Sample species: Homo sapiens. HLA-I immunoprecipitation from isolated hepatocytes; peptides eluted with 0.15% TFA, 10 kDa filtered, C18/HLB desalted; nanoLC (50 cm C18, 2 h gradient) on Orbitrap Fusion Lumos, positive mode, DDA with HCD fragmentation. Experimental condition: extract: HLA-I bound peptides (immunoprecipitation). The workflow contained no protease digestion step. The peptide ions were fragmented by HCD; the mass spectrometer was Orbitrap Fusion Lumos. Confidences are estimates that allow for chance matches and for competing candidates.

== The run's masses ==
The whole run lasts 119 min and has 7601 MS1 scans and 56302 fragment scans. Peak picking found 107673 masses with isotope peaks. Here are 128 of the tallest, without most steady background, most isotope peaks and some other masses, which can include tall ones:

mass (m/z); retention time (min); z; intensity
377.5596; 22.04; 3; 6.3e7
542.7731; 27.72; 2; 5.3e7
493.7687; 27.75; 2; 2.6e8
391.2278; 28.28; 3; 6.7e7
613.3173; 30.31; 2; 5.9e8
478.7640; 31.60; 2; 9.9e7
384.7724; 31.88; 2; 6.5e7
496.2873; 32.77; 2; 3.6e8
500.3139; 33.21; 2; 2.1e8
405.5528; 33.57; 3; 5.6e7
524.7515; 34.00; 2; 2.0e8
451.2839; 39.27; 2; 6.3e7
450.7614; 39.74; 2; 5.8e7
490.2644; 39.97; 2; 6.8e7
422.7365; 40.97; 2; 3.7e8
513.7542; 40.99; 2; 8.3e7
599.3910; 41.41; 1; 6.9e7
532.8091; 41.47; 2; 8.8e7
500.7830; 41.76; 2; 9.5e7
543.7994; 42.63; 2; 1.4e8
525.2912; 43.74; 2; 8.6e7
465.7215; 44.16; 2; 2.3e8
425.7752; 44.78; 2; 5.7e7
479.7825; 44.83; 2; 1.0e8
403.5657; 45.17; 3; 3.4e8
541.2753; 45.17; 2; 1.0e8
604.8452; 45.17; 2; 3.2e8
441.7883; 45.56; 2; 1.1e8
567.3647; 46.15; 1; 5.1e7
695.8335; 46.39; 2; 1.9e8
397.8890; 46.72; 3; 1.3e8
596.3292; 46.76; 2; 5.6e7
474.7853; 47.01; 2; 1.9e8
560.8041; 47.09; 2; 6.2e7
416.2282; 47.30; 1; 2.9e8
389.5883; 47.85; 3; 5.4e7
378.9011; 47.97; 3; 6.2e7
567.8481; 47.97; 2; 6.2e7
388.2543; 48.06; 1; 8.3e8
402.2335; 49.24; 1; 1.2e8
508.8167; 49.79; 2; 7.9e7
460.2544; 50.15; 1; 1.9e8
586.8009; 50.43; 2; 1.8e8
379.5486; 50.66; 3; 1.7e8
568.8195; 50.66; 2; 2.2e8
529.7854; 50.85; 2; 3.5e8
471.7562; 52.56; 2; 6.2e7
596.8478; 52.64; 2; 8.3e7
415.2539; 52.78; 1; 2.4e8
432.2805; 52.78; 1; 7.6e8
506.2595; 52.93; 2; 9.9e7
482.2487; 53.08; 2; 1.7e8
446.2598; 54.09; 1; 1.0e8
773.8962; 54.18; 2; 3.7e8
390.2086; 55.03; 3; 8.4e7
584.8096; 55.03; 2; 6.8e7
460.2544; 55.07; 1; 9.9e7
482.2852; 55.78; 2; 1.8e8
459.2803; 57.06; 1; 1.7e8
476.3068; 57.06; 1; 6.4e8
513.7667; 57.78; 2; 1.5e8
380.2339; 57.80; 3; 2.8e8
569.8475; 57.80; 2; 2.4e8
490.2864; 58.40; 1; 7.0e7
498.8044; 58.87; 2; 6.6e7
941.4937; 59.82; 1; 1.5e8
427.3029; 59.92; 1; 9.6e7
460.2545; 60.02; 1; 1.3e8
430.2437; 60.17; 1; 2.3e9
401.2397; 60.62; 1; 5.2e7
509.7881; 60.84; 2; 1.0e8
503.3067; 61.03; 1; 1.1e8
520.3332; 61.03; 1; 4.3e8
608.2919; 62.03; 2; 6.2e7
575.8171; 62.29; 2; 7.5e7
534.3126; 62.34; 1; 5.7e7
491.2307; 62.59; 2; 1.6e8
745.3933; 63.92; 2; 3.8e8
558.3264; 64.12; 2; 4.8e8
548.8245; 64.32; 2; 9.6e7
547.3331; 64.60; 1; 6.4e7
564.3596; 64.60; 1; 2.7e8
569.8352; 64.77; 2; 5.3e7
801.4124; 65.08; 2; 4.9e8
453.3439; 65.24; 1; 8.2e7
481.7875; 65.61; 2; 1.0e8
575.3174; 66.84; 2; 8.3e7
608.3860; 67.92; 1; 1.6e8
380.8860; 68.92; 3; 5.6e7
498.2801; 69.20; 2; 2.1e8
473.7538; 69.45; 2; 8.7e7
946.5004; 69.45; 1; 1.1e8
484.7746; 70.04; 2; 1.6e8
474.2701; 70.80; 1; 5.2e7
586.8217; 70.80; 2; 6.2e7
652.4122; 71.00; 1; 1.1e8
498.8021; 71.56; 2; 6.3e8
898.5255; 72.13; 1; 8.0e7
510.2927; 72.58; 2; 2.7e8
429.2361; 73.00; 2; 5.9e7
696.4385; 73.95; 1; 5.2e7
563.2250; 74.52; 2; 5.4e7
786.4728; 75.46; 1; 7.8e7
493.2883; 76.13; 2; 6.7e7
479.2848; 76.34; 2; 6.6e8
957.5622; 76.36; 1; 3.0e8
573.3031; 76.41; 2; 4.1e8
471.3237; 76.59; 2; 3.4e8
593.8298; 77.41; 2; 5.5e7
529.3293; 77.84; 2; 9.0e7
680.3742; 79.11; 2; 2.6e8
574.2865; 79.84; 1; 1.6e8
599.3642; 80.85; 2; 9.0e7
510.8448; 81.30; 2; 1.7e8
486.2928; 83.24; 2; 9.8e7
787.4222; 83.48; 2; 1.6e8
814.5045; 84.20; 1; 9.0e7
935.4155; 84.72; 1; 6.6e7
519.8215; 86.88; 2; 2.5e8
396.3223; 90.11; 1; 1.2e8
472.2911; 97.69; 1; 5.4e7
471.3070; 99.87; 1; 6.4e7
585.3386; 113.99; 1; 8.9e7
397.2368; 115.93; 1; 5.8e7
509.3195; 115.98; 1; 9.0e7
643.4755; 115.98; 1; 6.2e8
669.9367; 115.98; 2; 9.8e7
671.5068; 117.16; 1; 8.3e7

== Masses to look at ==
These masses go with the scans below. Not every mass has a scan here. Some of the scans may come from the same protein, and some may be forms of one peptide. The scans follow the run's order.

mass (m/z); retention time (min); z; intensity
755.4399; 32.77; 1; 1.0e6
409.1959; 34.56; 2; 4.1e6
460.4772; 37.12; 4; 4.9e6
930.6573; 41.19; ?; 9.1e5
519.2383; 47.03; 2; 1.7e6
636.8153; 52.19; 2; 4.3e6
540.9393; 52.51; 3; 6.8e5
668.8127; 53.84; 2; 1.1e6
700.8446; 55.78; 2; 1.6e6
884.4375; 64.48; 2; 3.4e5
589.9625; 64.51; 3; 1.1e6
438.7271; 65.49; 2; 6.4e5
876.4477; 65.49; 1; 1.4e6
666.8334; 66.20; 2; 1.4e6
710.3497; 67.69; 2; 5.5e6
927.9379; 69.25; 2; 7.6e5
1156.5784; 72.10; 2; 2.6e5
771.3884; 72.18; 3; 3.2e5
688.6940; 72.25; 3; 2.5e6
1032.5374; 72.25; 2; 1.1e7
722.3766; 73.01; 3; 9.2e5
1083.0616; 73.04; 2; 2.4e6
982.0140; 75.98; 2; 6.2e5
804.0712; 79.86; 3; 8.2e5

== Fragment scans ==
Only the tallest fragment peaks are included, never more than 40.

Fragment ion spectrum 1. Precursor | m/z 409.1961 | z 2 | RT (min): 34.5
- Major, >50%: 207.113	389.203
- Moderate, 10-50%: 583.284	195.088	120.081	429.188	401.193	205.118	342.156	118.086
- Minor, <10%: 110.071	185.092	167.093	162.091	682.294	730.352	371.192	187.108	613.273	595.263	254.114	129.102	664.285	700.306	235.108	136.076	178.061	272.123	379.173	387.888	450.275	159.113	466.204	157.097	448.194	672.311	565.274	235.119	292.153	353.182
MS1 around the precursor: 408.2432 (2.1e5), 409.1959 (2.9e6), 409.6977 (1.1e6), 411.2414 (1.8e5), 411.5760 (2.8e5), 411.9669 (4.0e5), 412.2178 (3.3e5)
Putative IDs:
* SFGHPSSV 0.99
Fragment annotation:
118.09  y_1
205.12  y_2
292.15  y_3
389.20  y_4
583.28  y_6
730.35  y_7
235.11  b_2
429.19  b_4
613.27  b_6
700.31  b_7
187.11  y_2-H2O
371.19  y_4-H2O
565.27  y_6-H2O
595.26  b_6-H2O
682.29  b_7-H2O
207.11  a_2
401.19  a_4
672.31  a_7
157.10  int PS-CO
167.09  int GH-CO
185.09  int PS
195.09  int GH
235.12  int HP
254.11  int PSS-H2O
272.12  int PSS
342.16  int FGH
379.17  int GHPS
110.07  imm(H)
120.08  imm(F)

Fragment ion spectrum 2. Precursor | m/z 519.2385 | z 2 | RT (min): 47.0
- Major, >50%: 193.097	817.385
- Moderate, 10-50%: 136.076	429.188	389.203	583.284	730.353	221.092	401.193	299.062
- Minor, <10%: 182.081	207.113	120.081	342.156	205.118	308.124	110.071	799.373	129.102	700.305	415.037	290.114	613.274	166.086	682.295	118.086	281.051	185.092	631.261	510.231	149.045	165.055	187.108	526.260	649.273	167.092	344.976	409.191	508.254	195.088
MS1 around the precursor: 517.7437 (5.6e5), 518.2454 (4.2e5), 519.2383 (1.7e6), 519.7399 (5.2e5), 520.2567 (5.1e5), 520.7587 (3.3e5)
Against scan 1, the neutral mass is about 220.08 Da heavier. Recurring here: that scan's y_1, y_2, y_4, y_6 and y_7. Shifted by that mass: scan 1's b_4 to 649.27 (b_6 here).
Putative IDs:
* GYSFGHPSSV 0.99
Fragment annotation:
118.09  y_1
205.12  y_2
389.20  y_4
526.26  y_5
583.28  y_6
730.35  y_7
817.39  y_8
409.19  y_8++
221.09  b_2
308.12  b_3
649.27  b_6
187.11  y_2-H2O
508.25  y_5-H2O
799.37  y_8-H2O
290.11  b_3-H2O
631.26  b_6-H2O
193.10  a_2
510.23  p-H2O++
167.09  int GH-CO
185.09  int PS
195.09  int GH
342.16  int FGH
429.19  int SFGH
110.07  imm(H)
120.08  imm(F)
136.08  imm(Y)

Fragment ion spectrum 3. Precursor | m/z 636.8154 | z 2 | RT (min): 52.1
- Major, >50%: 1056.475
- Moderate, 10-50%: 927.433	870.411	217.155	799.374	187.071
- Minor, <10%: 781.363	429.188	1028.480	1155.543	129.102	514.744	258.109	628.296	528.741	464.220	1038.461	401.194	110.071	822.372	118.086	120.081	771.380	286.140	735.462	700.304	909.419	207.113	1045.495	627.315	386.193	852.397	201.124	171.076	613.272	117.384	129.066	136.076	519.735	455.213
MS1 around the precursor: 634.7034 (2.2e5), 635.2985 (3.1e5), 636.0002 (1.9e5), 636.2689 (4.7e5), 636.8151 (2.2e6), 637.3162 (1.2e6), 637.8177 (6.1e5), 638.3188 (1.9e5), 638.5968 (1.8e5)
Compared with scan 1, this peptide measures about 455.24 Da heavier. Recurring here: that scan's b_4, b_6, b_7 and y_1.
Putative IDs:
* SFGHPSSVAGEVV 0.99
Fragment annotation:
118.09  y_1
217.16  y_2
429.19  b_4
613.27  b_6
700.30  b_7
799.37  b_8
870.41  b_9
927.43  b_10
464.22  b_10++
1056.48  b_11
528.74  b_11++
1155.54  b_12
781.36  b_8-H2O
852.40  b_9-H2O
909.42  b_10-H2O
455.21  b_10-H2O++
1038.46  b_11-H2O
519.74  b_11-H2O++
207.11  a_2
401.19  a_4
771.38  a_8
1028.48  a_11
628.30  p-NH3++
129.07  int AG
187.07  int GE
258.11  int AGE
286.14  int GEV
110.07  imm(H)
120.08  imm(F)

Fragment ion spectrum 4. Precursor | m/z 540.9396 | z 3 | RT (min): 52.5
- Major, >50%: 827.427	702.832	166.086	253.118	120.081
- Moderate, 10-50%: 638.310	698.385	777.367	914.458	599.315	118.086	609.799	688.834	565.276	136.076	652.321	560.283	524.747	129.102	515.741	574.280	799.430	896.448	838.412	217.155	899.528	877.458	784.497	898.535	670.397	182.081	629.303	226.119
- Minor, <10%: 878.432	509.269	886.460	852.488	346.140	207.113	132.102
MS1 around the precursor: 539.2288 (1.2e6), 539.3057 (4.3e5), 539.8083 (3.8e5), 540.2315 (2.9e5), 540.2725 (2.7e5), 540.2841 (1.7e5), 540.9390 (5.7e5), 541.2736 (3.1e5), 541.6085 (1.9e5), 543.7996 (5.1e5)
Compared with scan 3, the neutral mass is about 348.18 Da heavier. Shared peaks include scan 3's y_1 and y_2. Shifted by that mass, divided by the ion's charge: scan 3's b_4 to 777.37 (b_7 here), b_10++ to 638.31 (b_13++ here), b_11++ to 702.83 (b_14++ here).
Putative IDs:
* KGYSFGHPSSVAGEVV 0.90
Fragment annotation:
118.09  y_1
217.16  y_2
777.37  b_7
524.75  b_10++
574.28  b_11++
609.80  b_12++
638.31  b_13++
702.83  b_14++
565.28  b_5-H2O
515.74  b_10-H2O++
629.30  b_13-H2O++
120.08  imm(F)
136.08  imm(Y)
Probable second peptide in the scan: ALREEVESF, charge 2, m/z 540.27; its peaks: y_1 166.09, y_2 253.12, b_5 599.32, b_6 698.39, b_7 827.43, b_8 914.46

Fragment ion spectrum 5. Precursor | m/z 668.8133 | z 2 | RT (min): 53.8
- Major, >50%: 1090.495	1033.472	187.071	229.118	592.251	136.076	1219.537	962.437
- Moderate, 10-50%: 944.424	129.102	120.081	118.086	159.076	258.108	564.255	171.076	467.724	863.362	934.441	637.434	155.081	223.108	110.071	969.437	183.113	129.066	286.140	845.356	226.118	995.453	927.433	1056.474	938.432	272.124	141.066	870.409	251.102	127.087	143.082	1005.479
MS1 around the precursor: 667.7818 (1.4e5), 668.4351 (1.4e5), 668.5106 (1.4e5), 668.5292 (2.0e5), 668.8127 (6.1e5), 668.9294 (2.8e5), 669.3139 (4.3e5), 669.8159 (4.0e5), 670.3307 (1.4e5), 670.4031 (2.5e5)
Putative IDs:
* YSFGHPSSVAGEV 0.99
Fragment annotation:
118.09  y_1
251.10  b_2
592.25  b_5
863.36  b_8
962.44  b_9
1033.47  b_10
1090.50  b_11
1219.54  b_12
229.12  y_2-H2O
286.14  y_3-H2O
845.36  b_8-H2O
944.42  b_9-H2O
223.11  a_2
564.26  a_5
934.44  a_9
1005.48  a_10
129.07  int AG
159.08  int GE-CO
187.07  int GE
258.11  int AGE
272.12  int PSS
110.07  imm(H)
120.08  imm(F)
136.08  imm(Y)

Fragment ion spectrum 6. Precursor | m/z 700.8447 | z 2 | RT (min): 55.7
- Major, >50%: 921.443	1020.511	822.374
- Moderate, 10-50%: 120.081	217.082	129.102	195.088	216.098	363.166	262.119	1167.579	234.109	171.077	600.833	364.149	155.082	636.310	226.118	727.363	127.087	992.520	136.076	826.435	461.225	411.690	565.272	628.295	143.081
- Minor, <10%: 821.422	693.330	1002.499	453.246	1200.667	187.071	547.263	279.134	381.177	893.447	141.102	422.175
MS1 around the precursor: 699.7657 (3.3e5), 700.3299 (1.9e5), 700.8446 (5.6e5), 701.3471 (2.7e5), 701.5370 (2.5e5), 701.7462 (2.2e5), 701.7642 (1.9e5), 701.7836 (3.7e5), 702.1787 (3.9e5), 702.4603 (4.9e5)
Putative IDs:
* GHPSSVAGEVVFNT 0.99
Fragment annotation:
234.11  y_2
381.18  y_3
195.09  b_2
565.27  b_6
636.31  b_7
693.33  b_8
822.37  b_9
411.69  b_9++
921.44  b_10
461.23  b_10++
1020.51  b_11
1167.58  b_12
216.10  y_2-H2O
217.08  y_2-NH3
363.17  y_3-H2O
364.15  y_3-NH3
547.26  b_6-H2O
1002.50  b_11-H2O
893.45  a_10
992.52  a_11
187.07  int GE
262.12  int FN
120.08  imm(F)

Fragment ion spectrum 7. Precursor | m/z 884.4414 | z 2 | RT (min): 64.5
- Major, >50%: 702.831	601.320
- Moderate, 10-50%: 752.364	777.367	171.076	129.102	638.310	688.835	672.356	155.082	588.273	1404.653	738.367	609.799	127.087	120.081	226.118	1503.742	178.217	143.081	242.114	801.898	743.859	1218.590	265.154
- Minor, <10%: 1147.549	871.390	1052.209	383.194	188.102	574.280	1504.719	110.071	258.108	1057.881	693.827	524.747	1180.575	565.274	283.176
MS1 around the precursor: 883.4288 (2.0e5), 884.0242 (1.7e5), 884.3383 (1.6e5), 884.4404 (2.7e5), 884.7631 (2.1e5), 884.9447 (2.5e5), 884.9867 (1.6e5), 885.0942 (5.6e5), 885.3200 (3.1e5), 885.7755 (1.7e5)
Against scan 4, this peptide measures about 147.07 Da heavier. Recurring here: that scan's b_7, b_10++, b_11++, b_12++, b_13++ and b_14++. Moved by the same mass: that scan's y_1 to 265.15 (y_2 here).
Putative IDs:
* KGYSFGHPSSVAGEVVF 0.99
Fragment annotation:
265.15  y_2
777.37  b_7
524.75  b_10++
1147.55  b_11
574.28  b_11++
1218.59  b_12
609.80  b_12++
638.31  b_13++
1404.65  b_14
702.83  b_14++
752.36  b_15++
801.90  b_16++
565.27  b_5-H2O
693.83  b_14-H2O++
258.11  int AGE
110.07  imm(H)
120.08  imm(F)

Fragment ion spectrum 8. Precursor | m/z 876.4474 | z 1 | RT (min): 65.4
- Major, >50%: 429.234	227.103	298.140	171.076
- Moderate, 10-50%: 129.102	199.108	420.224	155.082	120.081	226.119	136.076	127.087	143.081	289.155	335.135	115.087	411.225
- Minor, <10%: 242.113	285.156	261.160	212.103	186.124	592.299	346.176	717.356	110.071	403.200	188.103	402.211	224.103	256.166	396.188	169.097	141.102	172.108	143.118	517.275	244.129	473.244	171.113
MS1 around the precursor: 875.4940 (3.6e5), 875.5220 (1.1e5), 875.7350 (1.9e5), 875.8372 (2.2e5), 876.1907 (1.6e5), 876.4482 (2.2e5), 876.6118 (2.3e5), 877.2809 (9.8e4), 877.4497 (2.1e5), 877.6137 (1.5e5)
Putative IDs:
* GLGGYPEAI 0.90
Fragment annotation:
429.23  y_4
592.30  y_5
171.11  b_2
285.16  b_4
411.23  y_4-H2O
143.12  a_2
298.14  int PEA
136.08  imm(Y)

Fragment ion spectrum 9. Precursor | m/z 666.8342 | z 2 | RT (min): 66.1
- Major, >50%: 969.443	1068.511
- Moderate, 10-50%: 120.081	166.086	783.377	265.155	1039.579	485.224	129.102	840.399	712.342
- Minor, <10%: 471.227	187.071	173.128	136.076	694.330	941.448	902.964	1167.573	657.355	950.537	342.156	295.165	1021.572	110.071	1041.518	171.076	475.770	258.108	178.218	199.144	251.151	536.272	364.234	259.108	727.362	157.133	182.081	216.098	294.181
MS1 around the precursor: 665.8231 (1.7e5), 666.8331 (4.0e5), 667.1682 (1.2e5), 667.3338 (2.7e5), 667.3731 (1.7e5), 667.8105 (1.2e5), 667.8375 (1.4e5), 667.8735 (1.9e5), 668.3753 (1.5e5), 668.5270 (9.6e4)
Compared with scan 7, this peptide measures about 435.21 Da lighter. Recurring here: scan 7's y_2. Moved by the same mass, divided by the ion's charge: that scan's b_7 to 342.16 (b_3 here), b_11 to 712.34 (b_7 here), b_12 to 783.38 (b_8 here), b_14 to 969.44 (b_10 here), b_14++ to 485.22 (b_10++ here).
Putative IDs:
* FGHPSSVAGEVVF 0.99
Fragment annotation:
166.09  y_1
265.16  y_2
342.16  b_3
712.34  b_7
783.38  b_8
840.40  b_9
969.44  b_10
485.22  b_10++
1068.51  b_11
1167.57  b_12
694.33  b_7-H2O
941.45  a_10
187.07  int GE
199.14  int VV
258.11  int AGE
110.07  imm(H)
120.08  imm(F)

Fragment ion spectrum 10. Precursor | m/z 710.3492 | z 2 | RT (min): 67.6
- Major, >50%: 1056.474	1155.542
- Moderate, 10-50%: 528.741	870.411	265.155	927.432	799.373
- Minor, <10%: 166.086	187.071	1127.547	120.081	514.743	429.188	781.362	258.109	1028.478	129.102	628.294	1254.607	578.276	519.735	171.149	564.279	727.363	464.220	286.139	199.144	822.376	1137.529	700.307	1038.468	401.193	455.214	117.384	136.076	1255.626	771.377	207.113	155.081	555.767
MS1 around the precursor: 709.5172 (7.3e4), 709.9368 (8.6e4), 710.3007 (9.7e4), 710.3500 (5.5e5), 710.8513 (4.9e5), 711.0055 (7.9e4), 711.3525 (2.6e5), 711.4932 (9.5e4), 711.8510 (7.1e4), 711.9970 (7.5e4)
Against scan 9, the neutral mass is about 87.03 Da heavier. Recurring here: scan 9's y_1 and y_2. Moved by the same mass: scan 9's b_3 to 429.19 (b_4 here), b_7 to 799.37 (b_8 here), b_8 to 870.41 (b_9 here), b_9 to 927.43 (b_10 here), b_10 to 1056.47 (b_11 here).
Putative IDs:
* SFGHPSSVAGEVVF 0.99
Fragment annotation:
166.09  y_1
265.16  y_2
429.19  b_4
700.31  b_7
799.37  b_8
870.41  b_9
927.43  b_10
464.22  b_10++
1056.47  b_11
528.74  b_11++
1155.54  b_12
578.28  b_12++
1254.61  b_13
781.36  b_8-H2O
455.21  b_10-H2O++
1038.47  b_11-H2O
519.74  b_11-H2O++
1137.53  b_12-H2O
207.11  a_2
401.19  a_4
771.38  a_8
1028.48  a_11
1127.55  a_12
171.15  int VV-CO
187.07  int GE
199.14  int VV
258.11  int AGE
286.14  int GEV
120.08  imm(F)

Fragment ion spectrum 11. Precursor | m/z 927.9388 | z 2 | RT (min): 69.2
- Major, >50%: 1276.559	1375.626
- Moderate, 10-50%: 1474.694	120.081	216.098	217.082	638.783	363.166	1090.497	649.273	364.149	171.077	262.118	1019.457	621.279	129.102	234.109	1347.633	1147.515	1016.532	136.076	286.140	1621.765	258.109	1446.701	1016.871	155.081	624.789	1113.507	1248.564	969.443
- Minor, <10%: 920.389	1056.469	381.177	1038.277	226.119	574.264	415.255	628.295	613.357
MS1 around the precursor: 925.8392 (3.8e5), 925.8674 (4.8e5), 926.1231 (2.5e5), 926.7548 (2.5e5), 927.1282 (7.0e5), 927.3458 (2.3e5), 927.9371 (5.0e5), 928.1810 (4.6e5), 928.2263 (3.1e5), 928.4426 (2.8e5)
Compared with scan 6, the neutral mass is about 454.19 Da heavier. The peaks in common include scan 6's y_2 and y_3. Shifted by that mass: that scan's b_2 to 649.27 (b_6 here), b_6 to 1019.46 (b_10 here), b_7 to 1090.50 (b_11 here), b_8 to 1147.52 (b_12 here), b_9 to 1276.56 (b_13 here).
Putative IDs:
* GYSFGHPSSVAGEVVFNT 0.99
Fragment annotation:
234.11  y_2
381.18  y_3
649.27  b_6
920.39  b_9
1019.46  b_10
1090.50  b_11
1147.52  b_12
574.26  b_12++
1276.56  b_13
638.78  b_13++
1375.63  b_14
1474.69  b_15
1621.77  b_16
216.10  y_2-H2O
217.08  y_2-NH3
363.17  y_3-H2O
364.15  y_3-NH3
621.28  a_6
1248.56  a_13
1347.63  a_14
1446.70  a_15
258.11  int AGE
262.12  int FN
286.14  int GEV
120.08  imm(F)
136.08  imm(Y)

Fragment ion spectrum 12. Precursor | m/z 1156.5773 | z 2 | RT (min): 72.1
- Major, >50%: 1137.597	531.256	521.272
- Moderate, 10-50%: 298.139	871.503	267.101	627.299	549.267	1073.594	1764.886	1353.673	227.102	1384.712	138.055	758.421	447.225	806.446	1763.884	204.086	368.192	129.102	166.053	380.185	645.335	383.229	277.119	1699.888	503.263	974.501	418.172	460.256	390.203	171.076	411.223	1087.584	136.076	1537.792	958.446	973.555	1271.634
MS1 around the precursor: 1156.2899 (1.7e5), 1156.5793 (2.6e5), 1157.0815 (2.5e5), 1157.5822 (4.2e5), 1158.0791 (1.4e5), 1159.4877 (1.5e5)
Putative IDs:
* TGLGGYPEAITDPAYKGQILTM(ox) 0.90
Fragment annotation:
166.05  y_1
267.10  y_2
380.19  y_3
806.45  y_7
1137.60  y_10
1353.67  y_12
1537.79  y_14
1763.88  y_16
549.27  b_6
1073.59  y_10-CH4SO
1699.89  y_16-CH4SO
368.19  b_5-H2O
531.26  b_6-H2O
521.27  a_6
298.14  int PEA
411.22  int PEAI
460.26  int PAYK
627.30  int PEAITD
645.34  int PAYKGQ
136.08  imm(Y)
1764.89  y_16 M+1

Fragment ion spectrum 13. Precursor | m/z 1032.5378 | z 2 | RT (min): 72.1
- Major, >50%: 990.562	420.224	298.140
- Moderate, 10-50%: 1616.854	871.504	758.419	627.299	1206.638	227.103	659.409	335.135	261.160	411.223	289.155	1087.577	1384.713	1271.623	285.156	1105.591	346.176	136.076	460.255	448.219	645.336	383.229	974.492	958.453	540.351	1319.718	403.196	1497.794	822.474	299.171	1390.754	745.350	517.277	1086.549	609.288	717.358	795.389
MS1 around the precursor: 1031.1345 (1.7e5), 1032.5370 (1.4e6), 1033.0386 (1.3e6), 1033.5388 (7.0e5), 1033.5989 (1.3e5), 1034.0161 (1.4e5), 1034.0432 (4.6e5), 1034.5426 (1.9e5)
Putative IDs:
* GLGGYPEAITDPAYKGQILT 0.90
Fragment annotation:
659.41  y_6
822.47  y_7
990.56  y_9
1105.59  y_10
1206.64  y_11
1319.72  y_12
1390.75  y_13
1616.85  y_15
285.16  b_4
448.22  b_5
745.35  b_8
1087.58  y_10-H2O
420.22  a_5
717.36  a_8
298.14  int PEA
299.17  int GQI
411.22  int PEAI
460.26  int PAYK
517.28  int PAYKG
627.30  int PEAITD
645.34  int PAYKGQ
136.08  imm(Y)

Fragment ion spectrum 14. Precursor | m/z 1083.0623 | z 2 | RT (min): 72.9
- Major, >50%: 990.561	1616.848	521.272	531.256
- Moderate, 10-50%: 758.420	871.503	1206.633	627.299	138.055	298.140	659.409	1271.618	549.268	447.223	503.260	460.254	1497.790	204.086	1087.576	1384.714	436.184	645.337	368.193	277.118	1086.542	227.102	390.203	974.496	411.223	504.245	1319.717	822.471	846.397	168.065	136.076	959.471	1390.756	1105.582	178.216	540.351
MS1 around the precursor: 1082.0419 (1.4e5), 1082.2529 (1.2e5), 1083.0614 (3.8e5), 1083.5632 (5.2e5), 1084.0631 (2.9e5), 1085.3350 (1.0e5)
Against scan 13, the neutral mass is about 101.05 Da heavier. Shared peaks include that scan's y_6, y_7, y_9, y_10, y_11, y_12, y_13 and y_15. Moved by the same mass: scan 13's b_5 to 549.27 (b_6 here), b_8 to 846.40 (b_9 here).
Putative IDs:
* TGLGGYPEAITDPAYKGQILT 0.90
Fragment annotation:
659.41  y_6
822.47  y_7
990.56  y_9
1105.58  y_10
1206.63  y_11
1319.72  y_12
1390.76  y_13
1616.85  y_15
549.27  b_6
846.40  b_9
1087.58  y_10-H2O
368.19  b_5-H2O
531.26  b_6-H2O
521.27  a_6
227.10  int PE
298.14  int PEA
411.22  int PEAI
460.25  int PAYK
627.30  int PEAITD
645.34  int PAYKGQ
136.08  imm(Y)

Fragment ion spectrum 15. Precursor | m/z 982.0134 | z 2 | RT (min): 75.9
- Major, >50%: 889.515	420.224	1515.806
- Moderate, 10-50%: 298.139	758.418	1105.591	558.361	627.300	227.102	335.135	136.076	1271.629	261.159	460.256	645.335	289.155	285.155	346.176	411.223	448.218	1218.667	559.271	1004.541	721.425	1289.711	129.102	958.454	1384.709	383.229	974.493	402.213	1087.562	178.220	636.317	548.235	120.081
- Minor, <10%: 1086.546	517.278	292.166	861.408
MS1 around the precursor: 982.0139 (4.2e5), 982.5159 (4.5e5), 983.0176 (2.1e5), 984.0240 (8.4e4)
Compared with scan 13, the neutral mass is about 101.05 Da lighter. Recurring here: that scan's b_4 and b_5. Shifted by that mass: scan 13's y_6 to 558.36 (y_5 here), y_7 to 721.43 (y_6 here), y_9 to 889.52 (y_8 here), y_10 to 1004.54 (y_9 here), y_11 to 1105.59 (y_10 here).
Putative IDs:
* GLGGYPEAITDPAYKGQIL 0.99
Fragment annotation:
558.36  y_5
721.43  y_6
889.52  y_8
1004.54  y_9
1105.59  y_10
1218.67  y_11
1289.71  y_12
1515.81  y_14
285.16  b_4
448.22  b_5
420.22  a_5
227.10  int PE
292.17  int YK
298.14  int PEA
411.22  int PEAI
460.26  int PAYK
517.28  int PAYKG
627.30  int PEAITD
645.34  int PAYKGQ
136.08  imm(Y)

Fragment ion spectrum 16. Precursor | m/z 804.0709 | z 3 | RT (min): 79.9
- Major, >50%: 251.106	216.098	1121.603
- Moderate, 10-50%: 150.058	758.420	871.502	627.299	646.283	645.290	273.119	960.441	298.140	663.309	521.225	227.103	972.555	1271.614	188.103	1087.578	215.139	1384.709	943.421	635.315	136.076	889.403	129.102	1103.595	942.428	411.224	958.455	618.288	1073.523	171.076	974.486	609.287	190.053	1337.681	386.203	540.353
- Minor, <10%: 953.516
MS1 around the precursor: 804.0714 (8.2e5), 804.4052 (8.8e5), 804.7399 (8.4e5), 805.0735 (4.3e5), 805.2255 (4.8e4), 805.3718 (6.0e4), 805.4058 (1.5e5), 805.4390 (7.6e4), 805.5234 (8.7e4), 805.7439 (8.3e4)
Putative IDs:
* NTGLGGYPEAITDPAYKGQILTM 0.99
Fragment annotation:
150.06  y_1
251.11  y_2
953.52  y_8
1121.60  y_10
1337.68  y_12
216.10  b_2
273.12  b_3
386.20  b_4
663.31  b_7
889.40  b_9
960.44  b_10
1073.52  b_11
1103.60  y_10-H2O
646.28  b_7-NH3
942.43  b_10-H2O
943.42  b_10-NH3
958.46  b_19-H2O++
188.10  a_2
635.32  a_7
215.14  int IT
227.10  int PE
298.14  int PEA
411.22  int PEAI
627.30  int PEAITD
136.08  imm(Y)

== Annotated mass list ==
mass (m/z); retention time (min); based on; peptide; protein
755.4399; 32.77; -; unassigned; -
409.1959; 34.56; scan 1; SFGHPSSV; CPS1
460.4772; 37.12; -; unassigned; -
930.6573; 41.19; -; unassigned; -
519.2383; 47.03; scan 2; GYSFGHPSSV; CPS1
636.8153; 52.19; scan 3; SFGHPSSVAGEVV; CPS1
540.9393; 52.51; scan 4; KGYSFGHPSSVAGEVV; CPS1
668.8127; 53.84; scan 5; YSFGHPSSVAGEV; CPS1
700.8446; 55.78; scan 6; GHPSSVAGEVVFNT; CPS1
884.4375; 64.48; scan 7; KGYSFGHPSSVAGEVVF; CPS1
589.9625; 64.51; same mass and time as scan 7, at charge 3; KGYSFGHPSSVAGEVVF; CPS1
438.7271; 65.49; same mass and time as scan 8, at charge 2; GLGGYPEAI; CPS1
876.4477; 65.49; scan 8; GLGGYPEAI; CPS1
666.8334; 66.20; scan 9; FGHPSSVAGEVVF; CPS1
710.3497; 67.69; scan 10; SFGHPSSVAGEVVF; CPS1
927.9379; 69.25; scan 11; GYSFGHPSSVAGEVVFNT; CPS1
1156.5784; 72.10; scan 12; TGLGGYPEAITDPAYKGQILTM(ox); CPS1
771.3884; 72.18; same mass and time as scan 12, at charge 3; TGLGGYPEAITDPAYKGQILTM(ox); CPS1
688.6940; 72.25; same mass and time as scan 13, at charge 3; GLGGYPEAITDPAYKGQILT; CPS1
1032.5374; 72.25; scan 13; GLGGYPEAITDPAYKGQILT; CPS1
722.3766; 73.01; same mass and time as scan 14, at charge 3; TGLGGYPEAITDPAYKGQILT; CPS1
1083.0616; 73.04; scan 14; TGLGGYPEAITDPAYKGQILT; CPS1
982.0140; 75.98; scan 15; GLGGYPEAITDPAYKGQIL; CPS1
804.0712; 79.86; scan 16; NTGLGGYPEAITDPAYKGQILTM; CPS1

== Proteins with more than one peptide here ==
- Scans 1, 2, 3, 4, 5, 6, 7, 8, 9, 10, 11, 12, 13, 14, 15 and 16: 16 peptides of Carbamoyl-phosphate synthase [ammonia], mitochondrial (CPS1, P31327). These scans cover residues 57-96 of its 1500 residues.